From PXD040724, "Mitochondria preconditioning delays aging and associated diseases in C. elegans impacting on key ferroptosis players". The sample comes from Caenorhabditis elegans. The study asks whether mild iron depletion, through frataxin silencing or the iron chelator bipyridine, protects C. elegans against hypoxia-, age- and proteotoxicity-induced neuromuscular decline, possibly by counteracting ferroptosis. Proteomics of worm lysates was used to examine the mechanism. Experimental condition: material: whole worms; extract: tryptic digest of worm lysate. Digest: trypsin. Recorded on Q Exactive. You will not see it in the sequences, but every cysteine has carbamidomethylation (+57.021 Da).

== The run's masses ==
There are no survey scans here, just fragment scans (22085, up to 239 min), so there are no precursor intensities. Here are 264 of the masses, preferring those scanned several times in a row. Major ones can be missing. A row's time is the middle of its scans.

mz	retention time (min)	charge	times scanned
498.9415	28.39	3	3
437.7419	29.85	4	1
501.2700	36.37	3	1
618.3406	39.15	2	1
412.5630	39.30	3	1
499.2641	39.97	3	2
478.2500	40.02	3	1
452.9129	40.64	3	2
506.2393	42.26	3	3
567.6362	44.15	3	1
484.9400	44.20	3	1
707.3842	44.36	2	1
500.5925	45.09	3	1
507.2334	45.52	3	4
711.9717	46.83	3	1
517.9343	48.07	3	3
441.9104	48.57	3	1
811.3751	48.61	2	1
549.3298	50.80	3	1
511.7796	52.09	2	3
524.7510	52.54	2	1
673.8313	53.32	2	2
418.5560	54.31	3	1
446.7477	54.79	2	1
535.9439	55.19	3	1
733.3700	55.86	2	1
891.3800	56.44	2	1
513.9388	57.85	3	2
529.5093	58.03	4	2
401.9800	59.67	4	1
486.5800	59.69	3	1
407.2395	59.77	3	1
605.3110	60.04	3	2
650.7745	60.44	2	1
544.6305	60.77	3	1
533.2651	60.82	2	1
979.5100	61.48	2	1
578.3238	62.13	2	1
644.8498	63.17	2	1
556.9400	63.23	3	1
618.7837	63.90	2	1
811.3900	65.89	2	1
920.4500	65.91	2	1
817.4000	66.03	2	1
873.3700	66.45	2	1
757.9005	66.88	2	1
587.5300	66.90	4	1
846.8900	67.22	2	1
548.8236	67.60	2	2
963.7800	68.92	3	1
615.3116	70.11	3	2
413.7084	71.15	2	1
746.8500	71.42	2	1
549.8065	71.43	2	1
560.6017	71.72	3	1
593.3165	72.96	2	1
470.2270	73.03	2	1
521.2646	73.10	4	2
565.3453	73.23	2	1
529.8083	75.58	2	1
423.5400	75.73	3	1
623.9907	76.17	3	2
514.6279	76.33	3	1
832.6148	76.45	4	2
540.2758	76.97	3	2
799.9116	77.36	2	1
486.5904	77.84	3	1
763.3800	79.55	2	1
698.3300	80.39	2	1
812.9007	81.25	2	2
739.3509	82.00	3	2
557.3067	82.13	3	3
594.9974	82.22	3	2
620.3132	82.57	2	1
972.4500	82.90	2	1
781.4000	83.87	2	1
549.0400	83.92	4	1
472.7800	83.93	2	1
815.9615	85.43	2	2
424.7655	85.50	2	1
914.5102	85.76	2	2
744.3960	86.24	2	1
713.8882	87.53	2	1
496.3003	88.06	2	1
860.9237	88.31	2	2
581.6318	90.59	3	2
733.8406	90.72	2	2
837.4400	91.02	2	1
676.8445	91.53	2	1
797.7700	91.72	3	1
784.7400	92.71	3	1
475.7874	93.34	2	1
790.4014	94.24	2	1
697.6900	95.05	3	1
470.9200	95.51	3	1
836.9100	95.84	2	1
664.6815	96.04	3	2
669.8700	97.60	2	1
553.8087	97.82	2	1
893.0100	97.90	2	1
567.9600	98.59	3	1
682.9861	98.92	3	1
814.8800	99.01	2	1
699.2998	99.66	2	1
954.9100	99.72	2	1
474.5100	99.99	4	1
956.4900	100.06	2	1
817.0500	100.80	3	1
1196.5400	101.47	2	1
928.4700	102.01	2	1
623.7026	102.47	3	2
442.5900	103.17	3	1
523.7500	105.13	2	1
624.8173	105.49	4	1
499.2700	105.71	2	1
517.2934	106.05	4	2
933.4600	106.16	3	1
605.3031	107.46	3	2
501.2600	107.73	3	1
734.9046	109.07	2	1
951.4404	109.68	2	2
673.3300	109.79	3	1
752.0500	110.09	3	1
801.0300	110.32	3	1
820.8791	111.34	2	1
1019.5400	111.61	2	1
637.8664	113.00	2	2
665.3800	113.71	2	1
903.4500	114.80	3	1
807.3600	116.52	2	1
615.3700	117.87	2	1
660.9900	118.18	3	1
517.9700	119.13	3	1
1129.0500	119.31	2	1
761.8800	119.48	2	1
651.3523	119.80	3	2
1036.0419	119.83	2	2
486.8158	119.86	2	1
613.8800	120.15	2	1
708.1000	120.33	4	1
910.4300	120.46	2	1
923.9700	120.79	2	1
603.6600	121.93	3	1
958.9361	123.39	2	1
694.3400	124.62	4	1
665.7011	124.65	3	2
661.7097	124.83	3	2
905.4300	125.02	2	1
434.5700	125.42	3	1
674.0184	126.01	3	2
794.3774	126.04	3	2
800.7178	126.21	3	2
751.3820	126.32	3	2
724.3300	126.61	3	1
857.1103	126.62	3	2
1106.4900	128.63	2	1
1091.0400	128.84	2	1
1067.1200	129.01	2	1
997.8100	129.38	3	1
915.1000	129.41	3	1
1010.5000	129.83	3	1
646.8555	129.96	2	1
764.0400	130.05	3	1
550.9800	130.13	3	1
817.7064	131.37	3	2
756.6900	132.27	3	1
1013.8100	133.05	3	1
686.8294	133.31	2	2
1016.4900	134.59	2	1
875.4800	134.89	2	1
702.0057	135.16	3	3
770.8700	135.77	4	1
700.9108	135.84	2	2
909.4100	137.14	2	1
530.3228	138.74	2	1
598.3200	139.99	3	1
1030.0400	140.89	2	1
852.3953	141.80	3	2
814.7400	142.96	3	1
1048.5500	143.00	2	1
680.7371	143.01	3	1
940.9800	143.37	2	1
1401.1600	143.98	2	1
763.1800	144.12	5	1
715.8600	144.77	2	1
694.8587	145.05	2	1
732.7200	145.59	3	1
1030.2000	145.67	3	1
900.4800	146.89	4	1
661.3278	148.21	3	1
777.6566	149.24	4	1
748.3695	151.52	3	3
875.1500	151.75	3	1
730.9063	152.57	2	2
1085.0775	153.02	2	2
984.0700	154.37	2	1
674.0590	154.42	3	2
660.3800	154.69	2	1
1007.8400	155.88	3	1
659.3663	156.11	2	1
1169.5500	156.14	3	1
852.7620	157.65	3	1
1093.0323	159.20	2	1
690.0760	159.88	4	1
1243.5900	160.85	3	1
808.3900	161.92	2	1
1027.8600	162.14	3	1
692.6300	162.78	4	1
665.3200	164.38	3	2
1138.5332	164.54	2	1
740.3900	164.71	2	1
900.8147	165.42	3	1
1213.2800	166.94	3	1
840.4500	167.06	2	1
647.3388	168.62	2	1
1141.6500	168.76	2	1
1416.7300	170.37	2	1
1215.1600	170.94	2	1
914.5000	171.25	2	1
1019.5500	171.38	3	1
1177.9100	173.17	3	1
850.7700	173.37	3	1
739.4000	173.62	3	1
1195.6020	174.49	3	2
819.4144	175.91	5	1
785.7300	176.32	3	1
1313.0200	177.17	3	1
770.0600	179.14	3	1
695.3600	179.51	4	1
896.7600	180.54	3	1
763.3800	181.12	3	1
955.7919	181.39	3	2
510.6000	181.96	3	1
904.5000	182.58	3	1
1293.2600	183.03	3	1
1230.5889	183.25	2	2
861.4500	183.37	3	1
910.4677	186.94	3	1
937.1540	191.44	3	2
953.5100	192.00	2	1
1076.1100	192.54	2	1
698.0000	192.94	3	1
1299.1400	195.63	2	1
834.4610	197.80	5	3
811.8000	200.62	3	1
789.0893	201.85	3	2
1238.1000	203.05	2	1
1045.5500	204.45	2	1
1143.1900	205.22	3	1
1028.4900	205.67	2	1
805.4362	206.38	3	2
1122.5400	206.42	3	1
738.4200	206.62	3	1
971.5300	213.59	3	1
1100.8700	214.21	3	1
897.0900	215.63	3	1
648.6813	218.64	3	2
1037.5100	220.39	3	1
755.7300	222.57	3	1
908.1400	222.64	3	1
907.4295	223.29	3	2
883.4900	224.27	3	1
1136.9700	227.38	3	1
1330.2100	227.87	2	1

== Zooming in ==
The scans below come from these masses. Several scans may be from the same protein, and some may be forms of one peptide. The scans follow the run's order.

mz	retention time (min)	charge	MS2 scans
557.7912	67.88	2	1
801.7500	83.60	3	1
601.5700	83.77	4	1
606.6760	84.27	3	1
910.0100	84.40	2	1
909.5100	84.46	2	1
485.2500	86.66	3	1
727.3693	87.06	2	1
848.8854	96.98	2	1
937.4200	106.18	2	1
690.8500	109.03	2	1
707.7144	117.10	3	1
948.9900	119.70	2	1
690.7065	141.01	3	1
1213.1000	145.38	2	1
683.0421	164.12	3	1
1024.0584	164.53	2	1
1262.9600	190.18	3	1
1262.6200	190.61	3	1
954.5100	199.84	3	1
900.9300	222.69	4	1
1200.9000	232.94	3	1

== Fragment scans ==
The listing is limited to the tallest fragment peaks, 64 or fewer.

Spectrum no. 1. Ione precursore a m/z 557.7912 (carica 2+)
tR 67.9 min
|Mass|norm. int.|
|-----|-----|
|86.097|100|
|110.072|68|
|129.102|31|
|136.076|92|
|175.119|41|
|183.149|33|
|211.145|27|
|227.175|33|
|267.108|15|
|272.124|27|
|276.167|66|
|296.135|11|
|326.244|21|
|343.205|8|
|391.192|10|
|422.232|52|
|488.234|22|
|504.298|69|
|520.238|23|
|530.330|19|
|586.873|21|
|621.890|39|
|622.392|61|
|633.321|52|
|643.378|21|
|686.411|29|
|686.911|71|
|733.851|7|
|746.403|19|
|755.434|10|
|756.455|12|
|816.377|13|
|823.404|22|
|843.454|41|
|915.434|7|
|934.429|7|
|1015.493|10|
Interpreted peaks: imm. L/I 86.097, a2 129.102, y1 175.119, b3 272.124, y2 276.167, y3 391.192, y7 2+ 422.232, y4 520.238, y5 633.321, y6 746.403, y7 843.454
First choice: VGDPLLEDTR - 99%
From: Aldehyde dehydrogenase domain-containing protein (alh-12, Q7Z1Q3)

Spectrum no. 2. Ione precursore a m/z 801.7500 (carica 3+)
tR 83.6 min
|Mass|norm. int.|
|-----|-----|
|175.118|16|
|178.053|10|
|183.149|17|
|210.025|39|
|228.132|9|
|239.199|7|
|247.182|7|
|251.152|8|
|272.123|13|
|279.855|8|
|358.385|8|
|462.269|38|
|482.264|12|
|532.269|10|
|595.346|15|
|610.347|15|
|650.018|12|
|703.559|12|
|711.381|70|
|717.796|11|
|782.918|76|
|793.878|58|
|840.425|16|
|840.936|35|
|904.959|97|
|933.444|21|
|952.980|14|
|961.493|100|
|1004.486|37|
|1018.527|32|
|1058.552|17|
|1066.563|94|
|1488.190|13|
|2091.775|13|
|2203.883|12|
Compared with scan 1, the neutral mass is about 1288.66 Da heavier. Recurring here: scan 1's b3 and y1. Shifted by that mass, divided by the ion's charge: scan 1's y7 2+ to 1066.563 (y19 2+ here).
Interpreted peaks: y1 175.118, internal NI 228.132, internal HL 251.152, b3 272.123, b5 482.264, y9-NH3 2+ 532.269, b6 595.346, y5 610.347, y19 3+ 711.381, y14 2+ 782.918, y15 2+ 840.425, y16 2+ 904.959, y17-NH3 2+ 952.980, y17 2+ 961.493, y19 2+ 1066.563
First choice: VGDPLLEDTRVGANINEGHLQR - 90%
From: Aldehyde dehydrogenase domain-containing protein (alh-12, Q7Z1Q3)

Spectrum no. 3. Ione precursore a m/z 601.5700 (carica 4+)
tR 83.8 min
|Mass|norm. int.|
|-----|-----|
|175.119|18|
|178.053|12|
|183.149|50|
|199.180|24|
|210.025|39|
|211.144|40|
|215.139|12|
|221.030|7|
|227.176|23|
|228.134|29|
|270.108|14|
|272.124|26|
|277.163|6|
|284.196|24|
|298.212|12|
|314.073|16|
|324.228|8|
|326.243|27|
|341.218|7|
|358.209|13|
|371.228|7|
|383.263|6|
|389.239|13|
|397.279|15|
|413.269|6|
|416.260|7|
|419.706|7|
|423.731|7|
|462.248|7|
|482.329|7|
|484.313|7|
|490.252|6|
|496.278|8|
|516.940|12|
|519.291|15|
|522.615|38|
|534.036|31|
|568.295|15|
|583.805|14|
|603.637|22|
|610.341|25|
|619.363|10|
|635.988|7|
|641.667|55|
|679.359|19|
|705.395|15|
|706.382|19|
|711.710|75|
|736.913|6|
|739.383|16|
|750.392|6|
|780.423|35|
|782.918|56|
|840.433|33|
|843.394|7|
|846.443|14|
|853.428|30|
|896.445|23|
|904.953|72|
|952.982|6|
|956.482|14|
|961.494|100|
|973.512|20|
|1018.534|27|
Same neutral mass as scan 2, at another charge and at about the same time. Recurring here: that scan's b3, y1, y5, y14 2+, y15 2+, y16 2+ and y17 2+.
Interpreted peaks: y1 175.119, internal VGA 228.134, internal GDP 270.108, b3 272.124, y4 2+ 277.163, internal PLL 324.228, y3 416.260, internal PLLED 568.295, y16 3+ 603.637, y5 610.341, b7-H2O 706.382, y6 739.383, y14 2+ 782.918, y15 2+ 840.433, y7 853.428, y16-NH3 2+ 896.445, y16 2+ 904.953, y17-NH3 2+ 952.982, y17 2+ 961.494
First choice: VGDPLLEDTRVGANINEGHLQR - 90%
From: Aldehyde dehydrogenase domain-containing protein (alh-12, Q7Z1Q3)

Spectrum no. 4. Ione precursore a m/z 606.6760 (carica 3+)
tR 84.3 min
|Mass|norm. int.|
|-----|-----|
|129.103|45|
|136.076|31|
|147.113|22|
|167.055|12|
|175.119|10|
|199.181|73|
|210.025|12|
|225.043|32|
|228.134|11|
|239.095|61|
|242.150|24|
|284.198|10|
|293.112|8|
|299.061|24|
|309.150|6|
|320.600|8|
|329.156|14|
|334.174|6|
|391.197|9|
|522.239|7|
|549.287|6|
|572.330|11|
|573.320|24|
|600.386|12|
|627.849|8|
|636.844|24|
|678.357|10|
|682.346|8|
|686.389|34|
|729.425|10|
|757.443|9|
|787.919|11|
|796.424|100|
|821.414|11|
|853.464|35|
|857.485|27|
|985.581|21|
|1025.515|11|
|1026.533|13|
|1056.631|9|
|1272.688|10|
Interpreted peaks: imm. Y 136.076, y1 175.119, a2 199.181, b3 284.198, internal LGY 334.174, y11 2+ 572.330, y6 600.386, y12-H2O 2+ 627.849, y12 2+ 636.844, y13 2+ 686.389, y7 729.425, y15-NH3 2+ 787.919, y15 2+ 796.424, y8 857.485, y9 985.581, y10 1056.631, y12 1272.688
First choice: ILGYVESAKQEGGVVLR - 99%
From: Aldehyde dehydrogenase domain-containing protein (alh-12, Q7Z1Q3)

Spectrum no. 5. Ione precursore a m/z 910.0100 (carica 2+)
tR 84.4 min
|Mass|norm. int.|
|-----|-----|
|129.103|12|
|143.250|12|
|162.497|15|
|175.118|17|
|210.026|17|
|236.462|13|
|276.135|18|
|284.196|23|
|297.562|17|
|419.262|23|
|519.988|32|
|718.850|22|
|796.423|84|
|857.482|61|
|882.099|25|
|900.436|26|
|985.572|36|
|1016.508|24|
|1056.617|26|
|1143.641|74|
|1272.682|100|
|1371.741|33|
Interpreted peaks: y1 175.118, b3 284.196, y15 2+ 796.423, y8 857.482, y9 985.572, y10 1056.617, y11 1143.641, y12 1272.682, y13 1371.741
First choice: ILGYVESAKQEGGVVLR isolated at M+1 - 99%
From: Aldehyde dehydrogenase domain-containing protein (alh-12, Q7Z1Q3)

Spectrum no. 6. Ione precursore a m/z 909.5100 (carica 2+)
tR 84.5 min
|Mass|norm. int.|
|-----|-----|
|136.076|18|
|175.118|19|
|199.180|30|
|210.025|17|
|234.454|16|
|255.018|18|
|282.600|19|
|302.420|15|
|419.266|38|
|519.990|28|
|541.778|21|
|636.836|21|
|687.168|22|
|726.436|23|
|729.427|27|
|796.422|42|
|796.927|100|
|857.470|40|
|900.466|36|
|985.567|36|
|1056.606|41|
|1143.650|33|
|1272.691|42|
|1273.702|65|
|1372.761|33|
The same neutral mass as scan 4, in a different charge state and at about the same time. Recurring here: scan 4's y1, y7, y8, y9, y12 and y15 2+.
Interpreted peaks: imm. Y 136.076, y1 175.118, a2 199.180, y7 729.427, y15 2+ 796.422, y8 857.470, y9 985.567, y10 1056.606, y11 1143.650, y12 1272.691, y12 13C 1273.702
First choice: ILGYVESAKQEGGVVLR - 99%
From: Aldehyde dehydrogenase domain-containing protein (alh-12, Q7Z1Q3)

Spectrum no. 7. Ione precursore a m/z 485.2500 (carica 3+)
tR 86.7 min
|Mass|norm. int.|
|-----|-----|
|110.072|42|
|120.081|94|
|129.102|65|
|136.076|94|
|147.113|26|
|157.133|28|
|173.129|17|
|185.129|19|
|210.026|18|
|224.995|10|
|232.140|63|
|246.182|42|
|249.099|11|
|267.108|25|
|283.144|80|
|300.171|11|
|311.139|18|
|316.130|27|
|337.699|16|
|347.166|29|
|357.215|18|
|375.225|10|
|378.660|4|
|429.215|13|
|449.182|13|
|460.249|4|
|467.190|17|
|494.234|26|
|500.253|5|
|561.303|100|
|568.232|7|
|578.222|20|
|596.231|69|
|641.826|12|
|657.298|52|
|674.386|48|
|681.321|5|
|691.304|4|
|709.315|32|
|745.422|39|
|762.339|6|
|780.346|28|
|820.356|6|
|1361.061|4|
Interpreted peaks: imm. H 110.072, y1-H2O 129.102, y1 147.113, internal IA-CO 157.133, internal IA 185.129, y2 246.182, b2-H2O 249.099, b2 267.108, internal IW 300.171, internal WE 316.130, y5 2+ 337.699, y3-H2O 357.215, y3 375.225, internal IWE 429.215, b4-H2O 449.182, b4 467.190, internal AIWE 500.253, y4 561.303, b5-H2O 578.222, b5 596.231, y5 674.386, a6 681.321, b6-H2O 691.304, b6 709.315, y6 745.422, b7-H2O 762.339, b7 780.346
First choice: EHAEEIAIWEVK - 99%
From: Aldehyde dehydrogenase domain-containing protein (alh-12, Q7Z1Q3)

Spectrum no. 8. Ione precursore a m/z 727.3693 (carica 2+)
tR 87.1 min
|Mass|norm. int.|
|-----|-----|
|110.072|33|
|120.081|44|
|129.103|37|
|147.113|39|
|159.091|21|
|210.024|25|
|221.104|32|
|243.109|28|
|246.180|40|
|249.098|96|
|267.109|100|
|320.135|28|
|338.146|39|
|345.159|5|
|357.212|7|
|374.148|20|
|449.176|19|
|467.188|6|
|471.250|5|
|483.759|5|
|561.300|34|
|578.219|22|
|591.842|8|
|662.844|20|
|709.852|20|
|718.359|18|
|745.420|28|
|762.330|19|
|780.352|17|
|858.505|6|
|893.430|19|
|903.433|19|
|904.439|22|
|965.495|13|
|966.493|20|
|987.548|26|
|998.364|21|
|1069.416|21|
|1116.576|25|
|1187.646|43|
The same neutral mass as scan 7, in a different charge state and at about the same time. The peaks in common include that scan's b2, b4, b7, y1, y2, y4 and y6.
Interpreted peaks: imm. H 110.072, y1-H2O 129.103, y1 147.113, imm. W 159.091, y2 246.180, b2-H2O 249.098, b2 267.109, b3-H2O 320.135, b3 338.146, y3-H2O 357.212, b4-H2O 449.176, b4 467.188, y4 561.300, b5-H2O 578.219, y11 2+ 662.844, p-H2O 2+ 718.359, y6 745.420, b7-H2O 762.330, b7 780.352, y7 858.505, b8 893.430, y8 987.548, y9 1116.576, y10 1187.646
First choice: EHAEEIAIWEVK - 99%
From: Aldehyde dehydrogenase domain-containing protein (alh-12, Q7Z1Q3)

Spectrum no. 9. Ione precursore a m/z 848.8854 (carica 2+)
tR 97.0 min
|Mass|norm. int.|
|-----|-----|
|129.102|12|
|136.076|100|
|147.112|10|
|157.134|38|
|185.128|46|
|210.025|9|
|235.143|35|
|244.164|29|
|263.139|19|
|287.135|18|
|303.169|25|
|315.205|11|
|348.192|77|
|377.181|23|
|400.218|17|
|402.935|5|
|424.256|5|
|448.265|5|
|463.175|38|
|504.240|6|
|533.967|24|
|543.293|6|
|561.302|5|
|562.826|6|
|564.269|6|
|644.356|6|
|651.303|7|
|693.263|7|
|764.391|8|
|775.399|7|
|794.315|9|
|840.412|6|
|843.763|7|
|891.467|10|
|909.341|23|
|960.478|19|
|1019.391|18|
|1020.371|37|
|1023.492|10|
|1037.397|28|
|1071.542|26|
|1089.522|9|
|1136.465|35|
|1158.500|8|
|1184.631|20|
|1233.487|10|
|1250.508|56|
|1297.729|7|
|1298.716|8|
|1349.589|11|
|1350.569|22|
Interpreted peaks: imm. Y 136.076, a2 157.134, b2 185.128, internal YV-CO 235.143, internal YV 263.139, b3 348.192, internal YVN 377.181, y3 463.175, b5-H2O 543.293, b5 561.302, y5 693.263, y6 794.315, y7 909.341, y8-H2O 1019.391, y8-NH3 1020.371, y8 1037.397, y9 1136.465, y10-NH3 1233.487, y10 1250.508, y11 1349.589
First choice: AIYVNVQDTTEHCF - 99%
From: Aldehyde dehydrogenase domain-containing protein (alh-12, Q7Z1Q3)

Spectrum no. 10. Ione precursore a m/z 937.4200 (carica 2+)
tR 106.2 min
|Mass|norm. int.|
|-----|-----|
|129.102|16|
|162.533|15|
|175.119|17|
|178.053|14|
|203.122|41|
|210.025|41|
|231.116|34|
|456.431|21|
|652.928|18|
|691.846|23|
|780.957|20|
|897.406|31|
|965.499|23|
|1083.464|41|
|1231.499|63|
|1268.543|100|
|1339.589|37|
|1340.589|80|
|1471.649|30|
Interpreted peaks: no assignments
First choice: not identified

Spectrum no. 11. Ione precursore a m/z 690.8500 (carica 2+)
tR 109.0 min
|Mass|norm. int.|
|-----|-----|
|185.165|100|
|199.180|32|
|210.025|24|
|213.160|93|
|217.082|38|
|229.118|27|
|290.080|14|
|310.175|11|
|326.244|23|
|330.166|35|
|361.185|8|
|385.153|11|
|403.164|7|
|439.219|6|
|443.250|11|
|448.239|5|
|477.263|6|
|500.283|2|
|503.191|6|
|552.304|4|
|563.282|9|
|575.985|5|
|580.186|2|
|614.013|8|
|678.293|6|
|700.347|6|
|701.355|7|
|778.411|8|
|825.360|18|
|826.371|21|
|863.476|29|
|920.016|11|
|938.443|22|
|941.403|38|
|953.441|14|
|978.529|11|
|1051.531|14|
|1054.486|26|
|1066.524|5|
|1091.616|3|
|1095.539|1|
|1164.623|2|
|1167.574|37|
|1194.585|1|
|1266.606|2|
Interpreted peaks: b2 217.082, b3 330.166, b4 443.250, y4 448.239, y6 678.293, y7 825.360, y8 938.443, y9 1051.531, y10 1164.623
First choice: SEIIIFDDSDVK - 99%
From: Aldehyde dehydrogenase domain-containing protein (alh-12, Q7Z1Q3)

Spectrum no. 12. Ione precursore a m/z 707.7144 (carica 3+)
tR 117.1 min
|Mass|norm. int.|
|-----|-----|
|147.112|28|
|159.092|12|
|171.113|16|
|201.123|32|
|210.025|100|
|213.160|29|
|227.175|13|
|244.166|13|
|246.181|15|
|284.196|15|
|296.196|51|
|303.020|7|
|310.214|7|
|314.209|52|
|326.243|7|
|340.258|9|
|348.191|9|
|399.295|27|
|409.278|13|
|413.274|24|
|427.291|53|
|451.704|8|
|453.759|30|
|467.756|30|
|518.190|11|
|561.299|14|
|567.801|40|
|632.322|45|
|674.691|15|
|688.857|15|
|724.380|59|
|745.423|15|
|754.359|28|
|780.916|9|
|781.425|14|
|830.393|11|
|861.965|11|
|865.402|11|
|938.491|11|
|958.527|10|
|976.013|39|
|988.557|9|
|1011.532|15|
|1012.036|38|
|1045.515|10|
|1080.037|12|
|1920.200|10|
Compared with scan 7, the neutral mass is about 667.39 Da heavier. The peaks in common include scan 7's y1, y2, y4 and y6.
Interpreted peaks: y1 147.112, imm. W 159.092, b2 171.113, y2 246.181, b8 2+ 467.756, y4 561.299, b10 2+ 567.801, b11 2+ 632.322, y17 3+ 674.691, b12 2+ 688.857, b13 2+ 724.380, y6 745.423, b14 2+ 780.916, b14 2+ 13C 781.425, y14 2+ 861.965, b16 2+ 938.491, y16 2+ 976.013, y17 2+ 1011.532
First choice: VADLIREHAEEIAIWEVK - 99%
From: Aldehyde dehydrogenase domain-containing protein (alh-12, Q7Z1Q3)

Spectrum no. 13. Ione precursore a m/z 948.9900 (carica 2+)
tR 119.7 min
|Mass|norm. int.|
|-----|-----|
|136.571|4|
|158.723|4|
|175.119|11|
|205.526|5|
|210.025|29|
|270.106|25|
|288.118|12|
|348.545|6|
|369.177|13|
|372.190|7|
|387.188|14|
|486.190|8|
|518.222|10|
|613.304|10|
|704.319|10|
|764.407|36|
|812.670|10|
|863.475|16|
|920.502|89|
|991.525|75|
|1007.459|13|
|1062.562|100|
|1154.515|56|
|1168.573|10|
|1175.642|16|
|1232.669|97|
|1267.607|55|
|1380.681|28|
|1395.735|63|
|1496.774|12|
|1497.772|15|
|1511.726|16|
Interpreted peaks: y1 175.119, internal SGNL 372.190, y7 764.407, y8 863.475, y9 920.502, y10 991.525, y11 1062.562, y12 1175.642, y13 1232.669, y14 1395.735, y15 1496.774, y15 13C 1497.772
First choice: ANNTTYGLAAGVFSGNLAR - 90%
From: Aldehyde dehydrogenase domain-containing protein (alh-12, Q7Z1Q3)

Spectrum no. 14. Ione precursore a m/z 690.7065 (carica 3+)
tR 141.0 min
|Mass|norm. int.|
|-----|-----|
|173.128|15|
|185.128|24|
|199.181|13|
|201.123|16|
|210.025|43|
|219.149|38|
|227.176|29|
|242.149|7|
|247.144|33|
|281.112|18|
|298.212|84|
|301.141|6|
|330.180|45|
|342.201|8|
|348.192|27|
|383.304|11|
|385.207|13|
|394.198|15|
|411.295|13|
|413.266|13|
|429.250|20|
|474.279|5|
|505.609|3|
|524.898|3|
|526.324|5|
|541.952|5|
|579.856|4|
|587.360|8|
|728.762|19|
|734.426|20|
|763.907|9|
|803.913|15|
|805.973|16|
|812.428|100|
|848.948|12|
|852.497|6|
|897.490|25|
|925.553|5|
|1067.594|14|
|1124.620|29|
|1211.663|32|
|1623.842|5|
Interpreted peaks: internal TV-CO 173.128, internal TV 201.123, a2 219.149, b2 247.144, b3-H2O 330.180, b3 348.192, internal TVPS 385.207, b4-H2O 429.250, y4 474.279, y5 587.360, y6 734.426, y14 2+ 763.907, y15-NH3 2+ 803.913, y15 2+ 812.428, y7 897.490, y9 1067.594, y10 1124.620, y11 1211.663, y15 1623.842
First choice: VFTVPSDLSGGLYFLNGKR - 99%
From: Aldehyde dehydrogenase domain-containing protein (alh-12, Q7Z1Q3)

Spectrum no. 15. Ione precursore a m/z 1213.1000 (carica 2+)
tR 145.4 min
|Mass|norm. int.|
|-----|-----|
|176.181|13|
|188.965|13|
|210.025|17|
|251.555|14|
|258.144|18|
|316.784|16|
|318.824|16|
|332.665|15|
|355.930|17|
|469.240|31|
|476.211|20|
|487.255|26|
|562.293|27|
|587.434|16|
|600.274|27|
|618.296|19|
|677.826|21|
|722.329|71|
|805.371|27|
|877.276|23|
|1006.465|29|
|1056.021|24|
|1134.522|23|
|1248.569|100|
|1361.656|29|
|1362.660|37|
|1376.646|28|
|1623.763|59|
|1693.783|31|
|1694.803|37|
Interpreted peaks: b3 258.144, b6-H2O 469.240, b6 487.255, y5 562.293, b7-H2O 600.274, b7 618.296, y6 722.329, y9 1006.465, y10 1134.522, y11 1248.569, y12 1361.656, y12 13C 1362.660, y14 1623.763, y15 1694.803
First choice: SAVASAMLAN[Deamidated]FLNQGQVCTNATR - 70%; else SAVASAMLANFLNQGQVCTNATR isolated at M+1 - 20%
From: Aldehyde dehydrogenase domain-containing protein (alh-12, Q7Z1Q3)

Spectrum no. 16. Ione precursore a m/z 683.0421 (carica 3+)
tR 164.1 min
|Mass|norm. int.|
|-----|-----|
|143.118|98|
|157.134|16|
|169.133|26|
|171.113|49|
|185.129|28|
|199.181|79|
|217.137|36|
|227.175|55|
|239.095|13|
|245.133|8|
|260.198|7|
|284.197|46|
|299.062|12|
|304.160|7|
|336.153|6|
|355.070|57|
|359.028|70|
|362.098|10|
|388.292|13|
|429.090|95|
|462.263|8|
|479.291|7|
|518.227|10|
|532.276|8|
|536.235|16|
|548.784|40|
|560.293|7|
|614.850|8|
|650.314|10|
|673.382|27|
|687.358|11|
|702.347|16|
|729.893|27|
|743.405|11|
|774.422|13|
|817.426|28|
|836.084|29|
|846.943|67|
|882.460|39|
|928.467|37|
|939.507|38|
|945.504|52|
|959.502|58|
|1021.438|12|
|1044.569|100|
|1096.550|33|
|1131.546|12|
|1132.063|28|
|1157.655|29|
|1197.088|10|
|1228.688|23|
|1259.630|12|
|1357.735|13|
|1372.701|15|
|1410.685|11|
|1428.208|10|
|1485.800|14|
Interpreted peaks: a2 143.118, b2 171.113, y2 260.198, b3 284.197, internal SFT 336.153, y3 388.292, y11 2+ 614.850, y13 2+ 729.893, y15 2+ 846.943, y16 2+ 882.460, y8-NH3 928.467, y8 945.504, y9 1044.569, y10 1157.655, y11 1228.688, y12 1357.735
First choice: GILASFTEAIVQEANDKLK - 99%
From: Aldehyde dehydrogenase domain-containing protein (alh-12, Q7Z1Q3)

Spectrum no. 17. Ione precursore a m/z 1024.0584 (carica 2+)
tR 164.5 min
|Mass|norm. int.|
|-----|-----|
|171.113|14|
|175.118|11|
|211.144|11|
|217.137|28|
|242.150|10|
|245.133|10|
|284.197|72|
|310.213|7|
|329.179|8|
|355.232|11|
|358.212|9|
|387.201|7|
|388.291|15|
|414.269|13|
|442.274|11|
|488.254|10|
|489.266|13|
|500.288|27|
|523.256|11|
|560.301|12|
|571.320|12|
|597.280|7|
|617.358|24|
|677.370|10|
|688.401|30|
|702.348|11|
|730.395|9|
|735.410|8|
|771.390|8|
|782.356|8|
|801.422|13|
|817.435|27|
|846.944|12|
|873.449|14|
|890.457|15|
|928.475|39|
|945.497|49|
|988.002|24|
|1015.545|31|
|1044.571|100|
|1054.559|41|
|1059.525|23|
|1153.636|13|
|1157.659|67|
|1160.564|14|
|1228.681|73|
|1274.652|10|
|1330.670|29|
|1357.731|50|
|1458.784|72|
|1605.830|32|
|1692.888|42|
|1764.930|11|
Same neutral mass as scan 16, in a different charge state and at about the same time. Shared peaks include scan 16's b3, y3, y8, y9, y10, y11, y12 and y15 2+.
Interpreted peaks: b2 171.113, b3 284.197, b4 355.232, y3 388.291, a5 414.269, b5 442.274, b6-H2O 571.320, y5 617.358, y6 688.401, b8-H2O 801.422, y7 817.435, y15 2+ 846.944, y16-H2O 2+ 873.449, b9 890.457, y8-NH3 928.475, y8 945.497, p-NH3 2+ 1015.545, y9 1044.571, y10 1157.659, y11 1228.681, y12 1357.731, y13 1458.784, y14 1605.830, y15 1692.888
First choice: GILASFTEAIVQEANDKLK - 99%
From: Aldehyde dehydrogenase domain-containing protein (alh-12, Q7Z1Q3)

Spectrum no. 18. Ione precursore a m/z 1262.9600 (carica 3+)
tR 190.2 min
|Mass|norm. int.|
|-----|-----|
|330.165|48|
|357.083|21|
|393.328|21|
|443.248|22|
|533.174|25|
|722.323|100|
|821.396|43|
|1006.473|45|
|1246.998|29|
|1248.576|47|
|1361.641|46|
Interpreted peaks: b3 330.165, b4 443.248, y6 722.323, y7 821.396, y9 1006.473, y11 1248.576, y12 1361.641
First choice: SEIIIFDDSDVKSAVASAMLANFLNQGQVCTNATR isolated at M+1 - 55%
From: Aldehyde dehydrogenase domain-containing protein (alh-12, Q7Z1Q3), if the peptide is right

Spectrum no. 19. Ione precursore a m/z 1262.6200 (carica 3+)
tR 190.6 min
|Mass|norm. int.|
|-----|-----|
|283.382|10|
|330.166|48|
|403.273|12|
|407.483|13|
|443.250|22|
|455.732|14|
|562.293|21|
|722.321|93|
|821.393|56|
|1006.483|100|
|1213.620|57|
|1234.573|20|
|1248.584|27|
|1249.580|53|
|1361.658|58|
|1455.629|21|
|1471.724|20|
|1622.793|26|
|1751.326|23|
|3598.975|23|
Interpreted peaks: b3 330.166, b4 443.250, y5 562.293, y6 722.321, y7 821.393, y9 1006.483, b11 1234.573, y11 1248.584, y12 1361.658, y14 1622.793
First choice: SEIIIFDDSDVKSAVASAMLANFLNQGQVCTNATR - 90%
From: Aldehyde dehydrogenase domain-containing protein (alh-12, Q7Z1Q3)

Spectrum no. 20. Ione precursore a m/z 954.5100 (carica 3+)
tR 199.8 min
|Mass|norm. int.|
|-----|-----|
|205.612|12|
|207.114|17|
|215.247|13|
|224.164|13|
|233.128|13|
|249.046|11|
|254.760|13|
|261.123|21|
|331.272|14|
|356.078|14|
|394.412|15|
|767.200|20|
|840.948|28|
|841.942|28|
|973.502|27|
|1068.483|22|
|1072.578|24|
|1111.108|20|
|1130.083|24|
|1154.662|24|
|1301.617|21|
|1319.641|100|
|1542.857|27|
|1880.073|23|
Interpreted peaks: b9 973.502, b10 1072.578, y11-H2O 1301.617, y11 1319.641, b14 1542.857
First choice: AVREEIFGAVMLILPFETEEEVIAR - 60%
From: Aldehyde dehydrogenase domain-containing protein (alh-12, Q7Z1Q3), if the peptide is right

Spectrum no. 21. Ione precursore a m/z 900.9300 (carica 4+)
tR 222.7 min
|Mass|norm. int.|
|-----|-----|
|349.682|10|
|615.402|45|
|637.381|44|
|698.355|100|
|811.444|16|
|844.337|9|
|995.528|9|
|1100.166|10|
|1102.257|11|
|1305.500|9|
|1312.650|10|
Interpreted peaks: y7 2+ 349.682, y7 698.355, y8 811.444, y13 1312.650
First choice: CDIASSADTFDFFGGIATAVLQGDSLELPGGPSQR isolated at M+1 - 55%
From: Aldehyde dehydrogenase domain-containing protein (alh-12, Q7Z1Q3), if the peptide is right

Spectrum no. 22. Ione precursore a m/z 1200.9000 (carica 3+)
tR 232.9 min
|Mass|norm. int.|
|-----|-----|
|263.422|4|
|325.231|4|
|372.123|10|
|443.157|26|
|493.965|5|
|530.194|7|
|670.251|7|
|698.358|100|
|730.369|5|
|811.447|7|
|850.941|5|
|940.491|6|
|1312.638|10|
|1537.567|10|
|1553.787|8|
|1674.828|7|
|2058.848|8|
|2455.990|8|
Interpreted peaks: y7 698.358, y8 811.447, y9 940.491, y13 1312.638, y15 1553.787
First choice: CDIASSADTFDFFGGIATAVLQGDSLELPGGPSQR isolated at M+1 - 60%
From: Aldehyde dehydrogenase domain-containing protein (alh-12, Q7Z1Q3), if the peptide is right

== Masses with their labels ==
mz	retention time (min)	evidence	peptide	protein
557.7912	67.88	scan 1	VGDPLLEDTR	alh-12
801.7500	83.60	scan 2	VGDPLLEDTRVGANINEGHLQR	alh-12
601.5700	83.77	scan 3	VGDPLLEDTRVGANINEGHLQR	alh-12
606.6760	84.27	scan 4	ILGYVESAKQEGGVVLR	alh-12
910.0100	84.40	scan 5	ILGYVESAKQEGGVVLR isolated at M+1	alh-12
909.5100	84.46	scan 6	ILGYVESAKQEGGVVLR	alh-12
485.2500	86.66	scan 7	EHAEEIAIWEVK	alh-12
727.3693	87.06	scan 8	EHAEEIAIWEVK	alh-12
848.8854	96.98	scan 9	AIYVNVQDTTEHCF	alh-12
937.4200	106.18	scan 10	unknown	-
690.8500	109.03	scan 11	SEIIIFDDSDVK	alh-12
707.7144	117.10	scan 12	VADLIREHAEEIAIWEVK	alh-12
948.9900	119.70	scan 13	ANNTTYGLAAGVFSGNLAR	alh-12
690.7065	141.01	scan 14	VFTVPSDLSGGLYFLNGKR	alh-12
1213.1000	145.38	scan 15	SAVASAMLAN[Deamidated]FLNQGQVCTNATR (uncertain)	alh-12
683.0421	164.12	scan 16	GILASFTEAIVQEANDKLK	alh-12
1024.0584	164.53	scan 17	GILASFTEAIVQEANDKLK	alh-12
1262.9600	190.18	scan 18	SEIIIFDDSDVKSAVASAMLANFLNQGQVCTNATR isolated at M+1 (uncertain)	alh-12, if the peptide is right
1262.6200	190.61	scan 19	SEIIIFDDSDVKSAVASAMLANFLNQGQVCTNATR	alh-12
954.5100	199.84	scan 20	AVREEIFGAVMLILPFETEEEVIAR (uncertain)	alh-12, if the peptide is right
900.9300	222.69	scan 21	CDIASSADTFDFFGGIATAVLQGDSLELPGGPSQR isolated at M+1 (uncertain)	alh-12, if the peptide is right
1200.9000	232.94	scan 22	CDIASSADTFDFFGGIATAVLQGDSLELPGGPSQR isolated at M+1 (uncertain)	alh-12, if the peptide is right

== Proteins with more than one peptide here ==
- Scans 1, 2, 3, 4, 5, 6, 7, 8, 9, 11, 12, 13, 14, 15, 16, 17 and 19: 12 peptides of Aldehyde dehydrogenase domain-containing protein (alh-12, Q7Z1Q3). These scans cover residues 2-20, 80-97, 264-298, 304-361, 416-434 and 486-499 of its 499 residues. Scans 18, 20, 21 and 22 may belong here too.